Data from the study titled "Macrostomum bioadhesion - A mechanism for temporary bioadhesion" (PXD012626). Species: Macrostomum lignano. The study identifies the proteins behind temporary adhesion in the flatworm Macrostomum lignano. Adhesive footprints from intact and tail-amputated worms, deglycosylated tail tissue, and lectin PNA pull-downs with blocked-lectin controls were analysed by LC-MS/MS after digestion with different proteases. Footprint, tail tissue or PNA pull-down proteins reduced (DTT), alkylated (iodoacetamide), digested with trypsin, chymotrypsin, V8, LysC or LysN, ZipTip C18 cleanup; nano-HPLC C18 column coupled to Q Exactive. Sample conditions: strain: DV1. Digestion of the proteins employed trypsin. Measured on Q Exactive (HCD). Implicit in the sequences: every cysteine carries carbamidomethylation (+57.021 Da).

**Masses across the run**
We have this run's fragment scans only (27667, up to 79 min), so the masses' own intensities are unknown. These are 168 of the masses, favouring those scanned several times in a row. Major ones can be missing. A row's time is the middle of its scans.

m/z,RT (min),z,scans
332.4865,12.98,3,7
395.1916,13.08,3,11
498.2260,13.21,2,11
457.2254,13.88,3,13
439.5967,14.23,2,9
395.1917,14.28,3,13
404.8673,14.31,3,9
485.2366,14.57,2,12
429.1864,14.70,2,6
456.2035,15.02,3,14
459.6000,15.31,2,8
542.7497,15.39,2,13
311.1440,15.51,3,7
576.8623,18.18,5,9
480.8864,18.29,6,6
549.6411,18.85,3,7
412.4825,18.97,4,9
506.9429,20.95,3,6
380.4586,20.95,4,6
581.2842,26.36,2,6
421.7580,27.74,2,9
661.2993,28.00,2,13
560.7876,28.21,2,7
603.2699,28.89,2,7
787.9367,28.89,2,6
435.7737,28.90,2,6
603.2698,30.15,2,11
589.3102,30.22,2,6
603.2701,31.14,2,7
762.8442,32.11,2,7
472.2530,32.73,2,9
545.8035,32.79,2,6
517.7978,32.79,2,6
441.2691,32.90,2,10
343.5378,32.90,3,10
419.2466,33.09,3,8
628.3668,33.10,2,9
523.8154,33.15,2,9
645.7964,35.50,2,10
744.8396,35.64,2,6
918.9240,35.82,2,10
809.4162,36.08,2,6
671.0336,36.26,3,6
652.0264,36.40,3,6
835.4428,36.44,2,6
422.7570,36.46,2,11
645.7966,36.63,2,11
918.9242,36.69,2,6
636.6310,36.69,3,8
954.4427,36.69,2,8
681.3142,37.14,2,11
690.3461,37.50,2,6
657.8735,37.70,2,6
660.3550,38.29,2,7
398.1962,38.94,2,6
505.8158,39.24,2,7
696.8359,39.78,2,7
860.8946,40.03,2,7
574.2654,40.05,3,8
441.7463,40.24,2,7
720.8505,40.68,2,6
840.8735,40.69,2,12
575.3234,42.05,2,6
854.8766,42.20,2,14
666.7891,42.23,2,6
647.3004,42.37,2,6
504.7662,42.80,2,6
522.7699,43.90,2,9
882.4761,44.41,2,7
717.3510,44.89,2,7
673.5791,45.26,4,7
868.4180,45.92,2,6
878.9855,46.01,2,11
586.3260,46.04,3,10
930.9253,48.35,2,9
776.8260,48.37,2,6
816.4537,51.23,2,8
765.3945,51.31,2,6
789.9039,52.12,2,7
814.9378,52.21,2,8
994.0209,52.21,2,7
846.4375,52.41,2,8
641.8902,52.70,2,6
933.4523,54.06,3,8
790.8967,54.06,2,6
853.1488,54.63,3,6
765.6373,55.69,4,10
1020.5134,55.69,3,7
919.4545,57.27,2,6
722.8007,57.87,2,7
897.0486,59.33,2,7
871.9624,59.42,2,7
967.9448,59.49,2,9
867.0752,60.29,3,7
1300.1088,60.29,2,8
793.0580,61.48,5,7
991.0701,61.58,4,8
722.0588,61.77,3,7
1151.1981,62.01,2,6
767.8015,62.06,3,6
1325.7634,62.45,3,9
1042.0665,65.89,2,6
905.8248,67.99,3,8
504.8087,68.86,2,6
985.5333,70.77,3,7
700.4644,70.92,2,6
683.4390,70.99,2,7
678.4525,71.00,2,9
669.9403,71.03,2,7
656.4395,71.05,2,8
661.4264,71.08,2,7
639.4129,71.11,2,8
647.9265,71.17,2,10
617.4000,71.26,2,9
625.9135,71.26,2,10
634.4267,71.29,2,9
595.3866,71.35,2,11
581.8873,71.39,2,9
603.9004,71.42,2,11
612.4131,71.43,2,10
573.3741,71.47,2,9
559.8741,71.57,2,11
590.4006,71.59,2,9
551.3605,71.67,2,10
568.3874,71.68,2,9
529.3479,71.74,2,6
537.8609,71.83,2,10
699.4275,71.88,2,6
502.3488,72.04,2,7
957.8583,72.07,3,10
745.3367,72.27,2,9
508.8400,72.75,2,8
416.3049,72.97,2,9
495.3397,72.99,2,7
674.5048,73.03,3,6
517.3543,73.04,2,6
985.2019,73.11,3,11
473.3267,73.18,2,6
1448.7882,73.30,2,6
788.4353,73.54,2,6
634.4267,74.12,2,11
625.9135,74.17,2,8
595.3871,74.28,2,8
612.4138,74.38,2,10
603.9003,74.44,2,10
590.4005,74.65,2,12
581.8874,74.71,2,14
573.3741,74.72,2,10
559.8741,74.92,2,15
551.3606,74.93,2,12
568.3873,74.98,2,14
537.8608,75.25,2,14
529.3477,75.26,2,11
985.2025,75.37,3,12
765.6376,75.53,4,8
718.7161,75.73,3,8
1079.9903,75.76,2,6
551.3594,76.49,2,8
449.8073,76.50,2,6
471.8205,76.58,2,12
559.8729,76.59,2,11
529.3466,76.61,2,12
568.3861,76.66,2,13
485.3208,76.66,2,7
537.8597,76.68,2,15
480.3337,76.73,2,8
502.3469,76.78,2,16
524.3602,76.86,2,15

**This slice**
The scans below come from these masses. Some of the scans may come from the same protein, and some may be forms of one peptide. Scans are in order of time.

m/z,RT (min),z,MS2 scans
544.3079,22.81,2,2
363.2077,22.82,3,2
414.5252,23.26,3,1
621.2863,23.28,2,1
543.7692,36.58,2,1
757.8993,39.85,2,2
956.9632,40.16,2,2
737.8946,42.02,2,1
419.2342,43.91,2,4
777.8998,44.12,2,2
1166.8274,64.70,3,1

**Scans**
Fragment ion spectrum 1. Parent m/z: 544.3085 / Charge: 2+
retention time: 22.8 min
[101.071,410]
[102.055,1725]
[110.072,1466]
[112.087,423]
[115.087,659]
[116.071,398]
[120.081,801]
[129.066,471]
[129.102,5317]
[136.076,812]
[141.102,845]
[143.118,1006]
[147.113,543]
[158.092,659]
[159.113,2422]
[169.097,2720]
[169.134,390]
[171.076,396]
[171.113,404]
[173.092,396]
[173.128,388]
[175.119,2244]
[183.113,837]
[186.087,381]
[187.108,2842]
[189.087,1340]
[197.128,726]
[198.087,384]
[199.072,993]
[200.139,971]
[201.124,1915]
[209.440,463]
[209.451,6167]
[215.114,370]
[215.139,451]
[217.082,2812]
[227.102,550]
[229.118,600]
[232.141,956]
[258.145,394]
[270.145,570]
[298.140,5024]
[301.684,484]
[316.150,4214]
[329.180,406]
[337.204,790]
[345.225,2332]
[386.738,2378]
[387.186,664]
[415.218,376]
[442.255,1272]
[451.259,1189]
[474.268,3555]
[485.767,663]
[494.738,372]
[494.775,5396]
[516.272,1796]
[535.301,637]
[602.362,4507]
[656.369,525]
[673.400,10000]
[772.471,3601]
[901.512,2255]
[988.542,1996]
Candidate: VSEVAKELGR (secure, 99%)
From: G_PROTEIN_RECEP_F3_4 domain-containing protein (A0A1I8IAE5)
Assignments: 175.119 [y1] | 232.141 [y2] | 345.225 [y3] | 474.268 [y4] | 602.362 [y5] | 301.684 [y5²⁺] | 673.400 [y6] | 337.204 [y6²⁺] | 772.471 [y7] | 386.738 [y7²⁺] | 901.512 [y8] | 451.259 [y8²⁺] | 988.542 [y9] | 494.775 [y9²⁺] | 187.108 [b2] | 316.150 [b3] | 415.218 [b4] | 158.092 [y1-NH3] | 215.114 [y2-NH3] | 656.369 [y6-NH3] | 442.255 [y8-H2O²⁺] | 485.767 [y9-H2O²⁺] | 169.097 [b2-H2O] | 298.140 [b3-H2O] | 159.113 [a2] | 535.301 [prec-H2O²⁺] | 143.118 [internal-VA-CO] | 171.113 [internal-VA] | 189.087 [internal-SE-CO] | 199.072 [internal-SE-H2O] | 200.139 [internal-AK] | 201.124 [internal-EV-CO] | 217.082 [internal-SE] | 229.118 [internal-EV] | 258.145 [internal-KE] | 329.180 [internal-AKE] | 387.186 [internal-SEVA] | 102.055 [Imm-E] | 112.087 [Imm-R-NH3]

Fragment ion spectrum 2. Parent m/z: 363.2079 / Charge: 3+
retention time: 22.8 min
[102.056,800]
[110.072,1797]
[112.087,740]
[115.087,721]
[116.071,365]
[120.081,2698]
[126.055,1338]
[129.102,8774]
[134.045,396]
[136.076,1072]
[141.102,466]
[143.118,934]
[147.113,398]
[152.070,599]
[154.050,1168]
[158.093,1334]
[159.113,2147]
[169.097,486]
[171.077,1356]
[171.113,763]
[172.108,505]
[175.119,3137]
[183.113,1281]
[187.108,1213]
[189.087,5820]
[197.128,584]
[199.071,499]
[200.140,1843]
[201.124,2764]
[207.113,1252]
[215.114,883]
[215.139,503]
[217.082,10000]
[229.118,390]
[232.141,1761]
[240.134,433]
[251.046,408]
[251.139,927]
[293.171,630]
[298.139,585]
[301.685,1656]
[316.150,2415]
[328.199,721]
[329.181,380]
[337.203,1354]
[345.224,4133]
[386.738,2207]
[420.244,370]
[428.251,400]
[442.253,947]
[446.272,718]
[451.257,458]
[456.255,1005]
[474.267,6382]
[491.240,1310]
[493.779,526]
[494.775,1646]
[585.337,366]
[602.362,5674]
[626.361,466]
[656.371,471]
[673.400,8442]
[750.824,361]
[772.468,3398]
Same neutral mass as scan 1, in a different charge state and at about the same time. Shared peaks include scan 1's y5, y5²⁺, y6, y6²⁺, y7, y7²⁺, y8²⁺ and y9²⁺.
Candidate: VSEVAKELGR (secure, 99%)
From: G_PROTEIN_RECEP_F3_4 domain-containing protein (A0A1I8IAE5)
Assignments: 175.119 [y1] | 232.141 [y2] | 345.224 [y3] | 474.267 [y4] | 602.362 [y5] | 301.685 [y5²⁺] | 673.400 [y6] | 337.203 [y6²⁺] | 772.468 [y7] | 386.738 [y7²⁺] | 451.257 [y8²⁺] | 494.775 [y9²⁺] | 187.108 [b2] | 316.150 [b3] | 158.093 [y1-NH3] | 215.114 [y2-NH3] | 328.199 [y3-NH3] | 456.255 [y4-H2O] | 585.337 [y5-NH3] | 293.171 [y5-NH3²⁺] | 656.371 [y6-NH3] | 442.253 [y8-H2O²⁺] | 169.097 [b2-H2O] | 298.139 [b3-H2O] | 159.113 [a2] | 143.118 [internal-VA-CO] | 171.113 [internal-VA] | 189.087 [internal-SE-CO] | 199.071 [internal-SE-H2O] | 200.140 [internal-AK] | 201.124 [internal-EV-CO] | 217.082 [internal-SE] | 229.118 [internal-EV] | 329.181 [internal-AKE] | 428.251 [internal-EVAK] | 102.056 [Imm-E] | 112.087 [Imm-R-NH3]

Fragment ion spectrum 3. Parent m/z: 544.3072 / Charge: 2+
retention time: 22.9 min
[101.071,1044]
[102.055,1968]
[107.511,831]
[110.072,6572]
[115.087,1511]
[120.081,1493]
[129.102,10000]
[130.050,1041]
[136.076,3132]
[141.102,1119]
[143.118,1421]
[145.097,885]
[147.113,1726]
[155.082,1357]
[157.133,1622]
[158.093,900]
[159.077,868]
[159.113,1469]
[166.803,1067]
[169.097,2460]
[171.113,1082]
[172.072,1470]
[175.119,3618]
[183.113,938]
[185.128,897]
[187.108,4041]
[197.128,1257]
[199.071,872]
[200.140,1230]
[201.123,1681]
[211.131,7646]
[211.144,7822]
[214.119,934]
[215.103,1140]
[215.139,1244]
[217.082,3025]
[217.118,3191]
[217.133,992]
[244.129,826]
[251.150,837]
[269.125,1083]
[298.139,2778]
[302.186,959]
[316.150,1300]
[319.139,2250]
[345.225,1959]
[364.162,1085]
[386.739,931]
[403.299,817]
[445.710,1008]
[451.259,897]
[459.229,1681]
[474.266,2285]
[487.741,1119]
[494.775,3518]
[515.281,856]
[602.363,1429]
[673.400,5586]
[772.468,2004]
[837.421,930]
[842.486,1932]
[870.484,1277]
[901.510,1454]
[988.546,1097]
The same neutral mass as scan 2, in a different charge state and at about the same time. Shared peaks include that scan's y3, y4, y5, y6, y7, y7²⁺, y8²⁺ and y9²⁺.
Candidate: VSEVAKELGR (secure, 99%)
From: G_PROTEIN_RECEP_F3_4 domain-containing protein (A0A1I8IAE5)
Assignments: 175.119 [y1] | 345.225 [y3] | 474.266 [y4] | 602.363 [y5] | 673.400 [y6] | 772.468 [y7] | 386.739 [y7²⁺] | 901.510 [y8] | 451.259 [y8²⁺] | 988.546 [y9] | 494.775 [y9²⁺] | 187.108 [b2] | 316.150 [b3] | 158.093 [y1-NH3] | 169.097 [b2-H2O] | 298.139 [b3-H2O] | 159.113 [a2] | 102.055 [Imm-E]

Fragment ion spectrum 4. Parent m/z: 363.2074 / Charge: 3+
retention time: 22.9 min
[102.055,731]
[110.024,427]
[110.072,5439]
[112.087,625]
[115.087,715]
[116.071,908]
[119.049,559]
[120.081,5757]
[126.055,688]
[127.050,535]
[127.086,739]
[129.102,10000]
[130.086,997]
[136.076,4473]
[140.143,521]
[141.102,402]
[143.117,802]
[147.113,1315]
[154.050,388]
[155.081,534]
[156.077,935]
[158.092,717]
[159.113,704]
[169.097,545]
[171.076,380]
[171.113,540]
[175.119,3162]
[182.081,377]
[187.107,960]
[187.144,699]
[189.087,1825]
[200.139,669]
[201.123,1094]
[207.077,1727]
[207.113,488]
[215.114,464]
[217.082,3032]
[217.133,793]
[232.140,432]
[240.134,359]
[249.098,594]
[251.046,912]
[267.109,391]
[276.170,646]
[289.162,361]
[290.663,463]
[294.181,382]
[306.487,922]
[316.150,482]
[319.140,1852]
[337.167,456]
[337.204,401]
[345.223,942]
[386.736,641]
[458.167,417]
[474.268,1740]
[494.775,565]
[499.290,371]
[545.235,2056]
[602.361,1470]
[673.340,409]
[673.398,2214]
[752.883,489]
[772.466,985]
Same neutral mass as scan 3, in a different charge state and at about the same time. Recurring here: scan 3's y1, y3, y4, y5, y6, y7, y7²⁺ and y9²⁺.
Candidate: VSEVAKELGR (secure, 99%)
From: G_PROTEIN_RECEP_F3_4 domain-containing protein (A0A1I8IAE5)
Assignments: 175.119 [y1] | 232.140 [y2] | 345.223 [y3] | 474.268 [y4] | 602.361 [y5] | 673.398 [y6] | 337.204 [y6²⁺] | 772.466 [y7] | 386.736 [y7²⁺] | 494.775 [y9²⁺] | 187.107 [b2] | 316.150 [b3] | 158.092 [y1-NH3] | 215.114 [y2-NH3] | 169.097 [b2-H2O] | 159.113 [a2] | 102.055 [Imm-E] | 112.087 [Imm-R-NH3]

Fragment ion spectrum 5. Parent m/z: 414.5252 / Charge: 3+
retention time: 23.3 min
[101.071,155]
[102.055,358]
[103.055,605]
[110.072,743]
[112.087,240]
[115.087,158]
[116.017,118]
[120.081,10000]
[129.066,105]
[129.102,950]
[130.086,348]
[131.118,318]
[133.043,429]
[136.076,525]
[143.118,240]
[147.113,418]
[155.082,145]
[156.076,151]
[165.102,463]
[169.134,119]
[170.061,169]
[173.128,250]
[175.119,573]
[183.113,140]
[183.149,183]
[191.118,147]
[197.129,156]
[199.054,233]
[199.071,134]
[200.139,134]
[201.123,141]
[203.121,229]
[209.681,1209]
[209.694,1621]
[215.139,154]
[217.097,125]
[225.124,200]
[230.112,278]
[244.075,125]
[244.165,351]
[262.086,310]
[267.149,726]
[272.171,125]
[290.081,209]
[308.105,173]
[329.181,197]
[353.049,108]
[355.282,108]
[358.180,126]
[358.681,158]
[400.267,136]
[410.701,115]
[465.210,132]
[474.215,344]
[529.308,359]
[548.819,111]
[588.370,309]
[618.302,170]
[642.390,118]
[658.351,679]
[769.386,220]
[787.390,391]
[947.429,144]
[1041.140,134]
Candidate: FFCEEERPK (secure, 99%)
From: G_PROTEIN_RECEP_F3_4 domain-containing protein (A0A1I8IAE5)
Assignments: 147.113 [y1] | 244.165 [y2] | 400.267 [y3] | 529.308 [y4] | 658.351 [y5] | 787.390 [y6] | 947.429 [y7] | 474.215 [y7²⁺] | 129.102 [y1-H2O] | 130.086 [y1-NH3] | 769.386 [y6-H2O] | 465.210 [y7-H2O²⁺] | 267.149 [a2] | 262.086 [internal-CE-CO] | 290.081 [internal-CE] | 308.105 [internal-FC] | 102.055 [Imm-E] | 112.087 [Imm-R-NH3] | 120.081 [Imm-F] | 133.043 [Imm-C(cam)]

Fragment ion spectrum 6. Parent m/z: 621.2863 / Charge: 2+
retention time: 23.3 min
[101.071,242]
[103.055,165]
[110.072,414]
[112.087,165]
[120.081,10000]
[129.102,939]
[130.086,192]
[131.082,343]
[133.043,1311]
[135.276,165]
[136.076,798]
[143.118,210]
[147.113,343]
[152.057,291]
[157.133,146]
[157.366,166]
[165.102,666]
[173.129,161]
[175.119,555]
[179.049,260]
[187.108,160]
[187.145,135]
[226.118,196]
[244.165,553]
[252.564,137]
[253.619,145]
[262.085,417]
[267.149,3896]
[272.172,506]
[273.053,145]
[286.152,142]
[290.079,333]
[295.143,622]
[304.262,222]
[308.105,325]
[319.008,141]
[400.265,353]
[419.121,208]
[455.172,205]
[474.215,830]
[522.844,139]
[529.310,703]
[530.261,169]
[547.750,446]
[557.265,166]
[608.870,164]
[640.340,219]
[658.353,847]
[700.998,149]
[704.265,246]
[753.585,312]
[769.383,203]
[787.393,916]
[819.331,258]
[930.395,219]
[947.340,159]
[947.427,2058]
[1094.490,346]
Same neutral mass as scan 5, in a different charge state and at about the same time. Recurring here: that scan's y1, y2, y3, y4, y5, y6, y7 and y7²⁺.
Candidate: FFCEEERPK (secure, 99%)
From: G_PROTEIN_RECEP_F3_4 domain-containing protein (A0A1I8IAE5)
Assignments: 147.113 [y1] | 244.165 [y2] | 400.265 [y3] | 529.310 [y4] | 658.353 [y5] | 787.393 [y6] | 947.427 [y7] | 474.215 [y7²⁺] | 1094.490 [y8] | 547.750 [y8²⁺] | 295.143 [b2] | 455.172 [b3] | 129.102 [y1-H2O] | 130.086 [y1-NH3] | 640.340 [y5-H2O] | 769.383 [y6-H2O] | 930.395 [y7-NH3] | 267.149 [a2] | 262.085 [internal-CE-CO] | 286.152 [internal-ER] | 290.079 [internal-CE] | 308.105 [internal-FC] | 419.121 [internal-CEE] | 112.087 [Imm-R-NH3] | 120.081 [Imm-F] | 133.043 [Imm-C(cam)]

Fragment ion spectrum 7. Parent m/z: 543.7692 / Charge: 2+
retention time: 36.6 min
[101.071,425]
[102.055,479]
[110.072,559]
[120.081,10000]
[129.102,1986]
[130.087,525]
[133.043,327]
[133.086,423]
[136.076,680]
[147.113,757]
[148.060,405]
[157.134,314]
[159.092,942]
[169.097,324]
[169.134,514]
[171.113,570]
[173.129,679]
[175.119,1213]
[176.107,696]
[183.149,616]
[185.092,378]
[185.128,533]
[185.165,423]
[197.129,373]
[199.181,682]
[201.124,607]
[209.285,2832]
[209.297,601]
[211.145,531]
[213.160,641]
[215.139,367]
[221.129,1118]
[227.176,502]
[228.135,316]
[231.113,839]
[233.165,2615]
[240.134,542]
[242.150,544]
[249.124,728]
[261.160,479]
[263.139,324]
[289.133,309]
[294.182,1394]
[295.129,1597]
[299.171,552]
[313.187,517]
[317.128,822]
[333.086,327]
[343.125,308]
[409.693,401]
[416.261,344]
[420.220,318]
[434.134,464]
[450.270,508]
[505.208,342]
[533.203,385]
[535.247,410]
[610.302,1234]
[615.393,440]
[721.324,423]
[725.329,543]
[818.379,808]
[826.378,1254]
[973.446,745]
Candidate: IFTDCGVFK (secure, 99%)
From: ADF-H domain-containing protein (A0A1I8FKB1)
Assignments: 147.113 [y1] | 294.182 [y2] | 450.270 [y4] | 610.302 [y5] | 725.329 [y6] | 826.378 [y7] | 973.446 [y8] | 261.160 [b2] | 129.102 [y1-H2O] | 130.087 [y1-NH3] | 233.165 [a2] | 317.128 [internal-CGV] | 333.086 [internal-DCG] | 434.134 [internal-TDCG] | 120.081 [Imm-F] | 133.043 [Imm-C(cam)]

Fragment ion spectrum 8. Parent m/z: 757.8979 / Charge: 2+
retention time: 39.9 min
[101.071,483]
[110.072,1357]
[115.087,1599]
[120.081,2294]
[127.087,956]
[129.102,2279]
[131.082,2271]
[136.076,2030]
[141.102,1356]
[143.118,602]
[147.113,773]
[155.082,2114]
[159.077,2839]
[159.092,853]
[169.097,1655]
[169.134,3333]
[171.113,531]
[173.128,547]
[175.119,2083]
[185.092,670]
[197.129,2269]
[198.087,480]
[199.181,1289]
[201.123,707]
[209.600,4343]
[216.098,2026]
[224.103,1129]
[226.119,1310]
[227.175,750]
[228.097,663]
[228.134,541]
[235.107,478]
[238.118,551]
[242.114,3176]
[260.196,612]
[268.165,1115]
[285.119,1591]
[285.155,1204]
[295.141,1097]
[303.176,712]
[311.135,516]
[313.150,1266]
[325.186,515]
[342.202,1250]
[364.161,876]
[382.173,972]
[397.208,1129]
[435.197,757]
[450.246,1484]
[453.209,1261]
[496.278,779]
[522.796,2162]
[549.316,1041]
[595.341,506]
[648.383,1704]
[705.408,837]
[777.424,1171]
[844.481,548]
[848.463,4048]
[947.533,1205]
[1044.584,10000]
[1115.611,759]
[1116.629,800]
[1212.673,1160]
Candidate: SASGPAPVAEVVFQR (secure, 99%)
From: Fibrinogen C-terminal domain-containing protein (BOX15_Mlig014133g2, A0A267H5G7)
Assignments: 175.119 [y1] | 303.176 [y2] | 450.246 [y3] | 549.316 [y4] | 648.383 [y5] | 777.424 [y6] | 848.463 [y7] | 947.533 [y8] | 1044.584 [y9] | 522.796 [y9²⁺] | 1115.611 [y10] | 1212.673 [y11] | 159.077 [b2] | 228.097 [b3-H2O] | 285.119 [b4-H2O] | 382.173 [b5-H2O] | 453.209 [b6-H2O] | 131.082 [a2] | 127.087 [internal-GP-CO] | 141.102 [internal-PA-CO] | 143.118 [internal-VA-CO] | 155.082 [internal-GP] | 169.097 [internal-PA] | 169.134 [internal-PV-CO] | 171.113 [internal-VA] | 197.129 [internal-PV] | 198.087 [internal-ASG-H2O] | 216.098 [internal-ASG] | 224.103 [internal-SGP-H2O] | 226.119 [internal-GPA] | 242.114 [internal-SGP] | 268.165 [internal-APV] | 313.150 [internal-ASGP] | 397.208 [internal-PVAE] | 496.278 [internal-PVAEV] | 595.341 [internal-PVAEVV] | 101.071 [Imm-Q] | 120.081 [Imm-F]

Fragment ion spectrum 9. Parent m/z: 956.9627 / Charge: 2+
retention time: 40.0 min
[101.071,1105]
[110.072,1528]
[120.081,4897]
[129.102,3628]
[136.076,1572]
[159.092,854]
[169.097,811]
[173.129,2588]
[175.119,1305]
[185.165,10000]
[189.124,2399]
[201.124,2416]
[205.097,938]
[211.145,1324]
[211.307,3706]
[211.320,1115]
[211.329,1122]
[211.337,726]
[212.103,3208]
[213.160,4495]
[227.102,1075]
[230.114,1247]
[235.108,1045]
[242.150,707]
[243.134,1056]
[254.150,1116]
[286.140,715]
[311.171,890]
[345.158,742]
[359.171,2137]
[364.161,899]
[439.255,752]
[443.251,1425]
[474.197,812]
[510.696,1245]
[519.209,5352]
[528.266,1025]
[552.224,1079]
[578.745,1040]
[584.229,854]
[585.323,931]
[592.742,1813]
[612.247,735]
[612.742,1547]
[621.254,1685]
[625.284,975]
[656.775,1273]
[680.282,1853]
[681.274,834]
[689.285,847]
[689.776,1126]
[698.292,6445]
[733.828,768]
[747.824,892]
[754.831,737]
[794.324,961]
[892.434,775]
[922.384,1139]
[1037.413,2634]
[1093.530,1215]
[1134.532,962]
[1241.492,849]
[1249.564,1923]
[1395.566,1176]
Candidate: VIPEHGMQNQDFGATVLG (favoured, 80%)
From: Fibrinogen C-terminal domain-containing protein (BOX15_Mlig014133g2, A0A267H5G7), if the peptide is right
Assignments: 189.124 [y2] | 213.160 [b2] | 439.255 [b4] | 892.434 [b8] | 1134.532 [b10] | 1249.564 [b11] | 625.284 [b11²⁺] | 185.165 [a2] | 212.103 [internal-GAT-H2O] | 230.114 [internal-GAT] | 364.161 [internal-PEH] | 552.224 [internal-PEHGM] | 680.282 [internal-PEHGMQ] | 101.071 [Imm-Q] | 110.072 [Imm-H] | 120.081 [Imm-F]

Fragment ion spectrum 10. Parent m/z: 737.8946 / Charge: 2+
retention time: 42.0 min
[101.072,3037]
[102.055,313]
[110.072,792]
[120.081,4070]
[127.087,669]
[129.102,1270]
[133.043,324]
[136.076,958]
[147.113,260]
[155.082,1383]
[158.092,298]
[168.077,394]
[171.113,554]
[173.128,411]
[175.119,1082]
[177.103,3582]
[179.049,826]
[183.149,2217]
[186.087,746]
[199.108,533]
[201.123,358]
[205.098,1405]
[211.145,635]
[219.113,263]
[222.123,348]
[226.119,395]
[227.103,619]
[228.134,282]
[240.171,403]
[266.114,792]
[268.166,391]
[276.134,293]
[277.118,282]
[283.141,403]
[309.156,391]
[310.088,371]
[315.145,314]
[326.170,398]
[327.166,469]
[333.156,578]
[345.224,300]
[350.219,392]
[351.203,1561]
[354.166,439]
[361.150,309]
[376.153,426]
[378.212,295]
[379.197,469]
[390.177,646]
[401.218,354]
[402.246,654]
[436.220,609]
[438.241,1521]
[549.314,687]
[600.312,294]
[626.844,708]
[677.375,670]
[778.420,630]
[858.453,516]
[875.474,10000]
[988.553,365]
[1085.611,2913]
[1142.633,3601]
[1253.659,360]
Candidate: GFQGPIPTQFGAVR (secure, 99%)
From: Fibrinogen C-terminal domain-containing protein (BOX15_Mlig014133g2, A0A267H5G7)
Assignments: 175.119 [y1] | 345.224 [y3] | 402.246 [y4] | 549.314 [y5] | 677.375 [y6] | 778.420 [y7] | 875.474 [y8] | 438.241 [y8²⁺] | 988.553 [y9] | 1085.611 [y10] | 1142.633 [y11] | 205.098 [b2] | 333.156 [b3] | 390.177 [b4] | 600.312 [b6] | 158.092 [y1-NH3] | 858.453 [y8-NH3] | 1253.659 [y12-NH3] | 626.844 [y12-H2O²⁺] | 315.145 [b3-H2O] | 177.103 [a2] | 127.087 [internal-GP-CO] | 155.082 [internal-GP] | 171.113 [internal-AV] | 183.149 [internal-PI-CO] | 186.087 [internal-QG] | 199.108 [internal-PT] | 211.145 [internal-PI] | 228.134 [internal-GAV] | 268.166 [internal-GPI] | 276.134 [internal-FQ] | 283.141 [internal-QGP] | 309.156 [internal-PTQ-H2O] | 327.166 [internal-PTQ] | 101.072 [Imm-Q] | 120.081 [Imm-F]

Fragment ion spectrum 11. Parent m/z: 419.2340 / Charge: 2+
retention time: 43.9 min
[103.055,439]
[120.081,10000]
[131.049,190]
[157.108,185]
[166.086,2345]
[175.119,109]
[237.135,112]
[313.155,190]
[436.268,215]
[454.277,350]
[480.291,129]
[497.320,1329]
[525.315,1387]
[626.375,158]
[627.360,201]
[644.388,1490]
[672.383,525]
Candidate: RPLSAFF (probable, 95%)
From: G_PROTEIN_RECEP_F3_4 domain-containing protein (A0A1I8IAE5)
Assignments: 166.086 [y1] | 313.155 [y2] | 454.277 [b4] | 525.315 [b5] | 672.383 [b6] | 237.135 [b2-NH3] | 436.268 [b4-H2O] | 497.320 [a5] | 644.388 [a6] | 120.081 [Imm-F]

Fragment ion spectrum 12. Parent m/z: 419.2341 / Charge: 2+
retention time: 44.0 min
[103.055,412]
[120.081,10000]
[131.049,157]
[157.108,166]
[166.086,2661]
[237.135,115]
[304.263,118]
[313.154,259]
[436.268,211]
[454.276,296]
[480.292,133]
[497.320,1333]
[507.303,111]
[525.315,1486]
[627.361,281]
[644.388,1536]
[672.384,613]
The same precursor as scan 11 and at about the same time. Shared peaks include scan 11's b4, b5, b6, y1 and y2.
Candidate: RPLSAFF (probable, 95%)
From: G_PROTEIN_RECEP_F3_4 domain-containing protein (A0A1I8IAE5)
Assignments: 166.086 [y1] | 313.154 [y2] | 454.276 [b4] | 525.315 [b5] | 672.384 [b6] | 237.135 [b2-NH3] | 436.268 [b4-H2O] | 507.303 [b5-H2O] | 497.320 [a5] | 644.388 [a6] | 120.081 [Imm-F]

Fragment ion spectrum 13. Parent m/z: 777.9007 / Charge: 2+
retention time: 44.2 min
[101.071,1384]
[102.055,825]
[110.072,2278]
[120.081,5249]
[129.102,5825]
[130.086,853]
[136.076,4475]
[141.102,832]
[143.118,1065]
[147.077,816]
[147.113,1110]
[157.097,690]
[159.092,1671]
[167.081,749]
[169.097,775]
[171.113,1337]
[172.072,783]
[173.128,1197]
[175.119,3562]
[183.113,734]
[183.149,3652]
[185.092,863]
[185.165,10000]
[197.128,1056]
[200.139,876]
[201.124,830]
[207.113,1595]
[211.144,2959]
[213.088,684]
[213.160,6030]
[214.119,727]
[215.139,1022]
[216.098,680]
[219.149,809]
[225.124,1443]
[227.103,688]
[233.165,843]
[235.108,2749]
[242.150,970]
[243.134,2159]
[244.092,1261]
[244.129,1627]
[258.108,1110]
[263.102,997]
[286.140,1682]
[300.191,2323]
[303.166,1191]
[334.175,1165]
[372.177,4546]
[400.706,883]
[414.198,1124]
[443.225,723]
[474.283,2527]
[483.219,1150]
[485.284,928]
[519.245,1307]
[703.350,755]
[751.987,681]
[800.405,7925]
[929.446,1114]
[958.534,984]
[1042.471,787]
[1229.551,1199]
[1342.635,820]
Candidate: LVLGDQEPGGDLWR (secure, 99%)
From: Fibrinogen C-terminal domain-containing protein (BOX15_Mlig014133g2, A0A267H5G7)
Assignments: 175.119 [y1] | 474.283 [y3] | 703.350 [y6] | 800.405 [y7] | 400.706 [y7²⁺] | 929.446 [y8] | 1229.551 [y11] | 1342.635 [y12] | 213.160 [b2] | 185.165 [a2] | 286.140 [internal-LGD] | 414.198 [internal-LGDQ] | 101.071 [Imm-Q] | 102.055 [Imm-E] | 159.092 [Imm-W]

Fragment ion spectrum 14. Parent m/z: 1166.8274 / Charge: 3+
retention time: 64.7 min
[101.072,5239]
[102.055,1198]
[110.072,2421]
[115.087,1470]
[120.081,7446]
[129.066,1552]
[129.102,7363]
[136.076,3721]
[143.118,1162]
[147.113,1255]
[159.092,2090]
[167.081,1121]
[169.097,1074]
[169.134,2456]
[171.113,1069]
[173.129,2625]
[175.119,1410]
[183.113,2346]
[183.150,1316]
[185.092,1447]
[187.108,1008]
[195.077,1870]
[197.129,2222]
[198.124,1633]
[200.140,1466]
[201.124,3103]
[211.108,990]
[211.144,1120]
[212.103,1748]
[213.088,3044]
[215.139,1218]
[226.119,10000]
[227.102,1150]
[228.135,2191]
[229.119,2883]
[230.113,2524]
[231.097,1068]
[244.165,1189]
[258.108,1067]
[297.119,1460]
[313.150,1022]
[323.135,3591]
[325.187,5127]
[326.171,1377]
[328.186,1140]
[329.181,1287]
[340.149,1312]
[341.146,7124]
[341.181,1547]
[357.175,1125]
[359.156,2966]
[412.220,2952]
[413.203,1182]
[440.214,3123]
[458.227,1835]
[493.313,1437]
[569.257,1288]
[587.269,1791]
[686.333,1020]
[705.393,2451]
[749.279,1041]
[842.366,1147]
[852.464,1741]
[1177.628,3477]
Candidate: no peptide assigned

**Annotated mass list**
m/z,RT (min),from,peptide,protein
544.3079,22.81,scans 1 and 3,VSEVAKELGR,G_PROTEIN_RECEP_F3_4 domain-containing protein (A0A1I8IAE5)
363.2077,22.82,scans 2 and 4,VSEVAKELGR,G_PROTEIN_RECEP_F3_4 domain-containing protein (A0A1I8IAE5)
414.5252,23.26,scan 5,FFCEEERPK,G_PROTEIN_RECEP_F3_4 domain-containing protein (A0A1I8IAE5)
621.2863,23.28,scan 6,FFCEEERPK,G_PROTEIN_RECEP_F3_4 domain-containing protein (A0A1I8IAE5)
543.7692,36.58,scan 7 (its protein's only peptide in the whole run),IFTDCGVFK,ADF-H domain-containing protein (A0A1I8FKB1) (rests on one peptide)
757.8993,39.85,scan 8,SASGPAPVAEVVFQR,Fibrinogen C-terminal domain-containing protein (A0A267H5G7)
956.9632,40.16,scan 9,VIPEHGMQNQDFGATVLG (uncertain),"Fibrinogen C-terminal domain-containing protein (A0A267H5G7), if the peptide is right"
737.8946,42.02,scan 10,GFQGPIPTQFGAVR,Fibrinogen C-terminal domain-containing protein (A0A267H5G7)
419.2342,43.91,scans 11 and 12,RPLSAFF,G_PROTEIN_RECEP_F3_4 domain-containing protein (A0A1I8IAE5)
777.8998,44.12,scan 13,LVLGDQEPGGDLWR,Fibrinogen C-terminal domain-containing protein (A0A267H5G7)
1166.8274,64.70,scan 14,unknown,-

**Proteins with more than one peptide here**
- Scans 1, 2, 3, 4, 5, 6, 11 and 12: 3 peptides of G_PROTEIN_RECEP_F3_4 domain-containing protein (A0A1I8IAE5). These scans cover residues 982-997 and 1007-1016 of its 2950 residues.
- Scans 8, 10 and 13: 3 peptides of Fibrinogen C-terminal domain-containing protein (BOX15_Mlig014133g2, A0A267H5G7). These scans cover residues 134-162 and 236-249 of its 333 residues. Scan 9 may belong here too.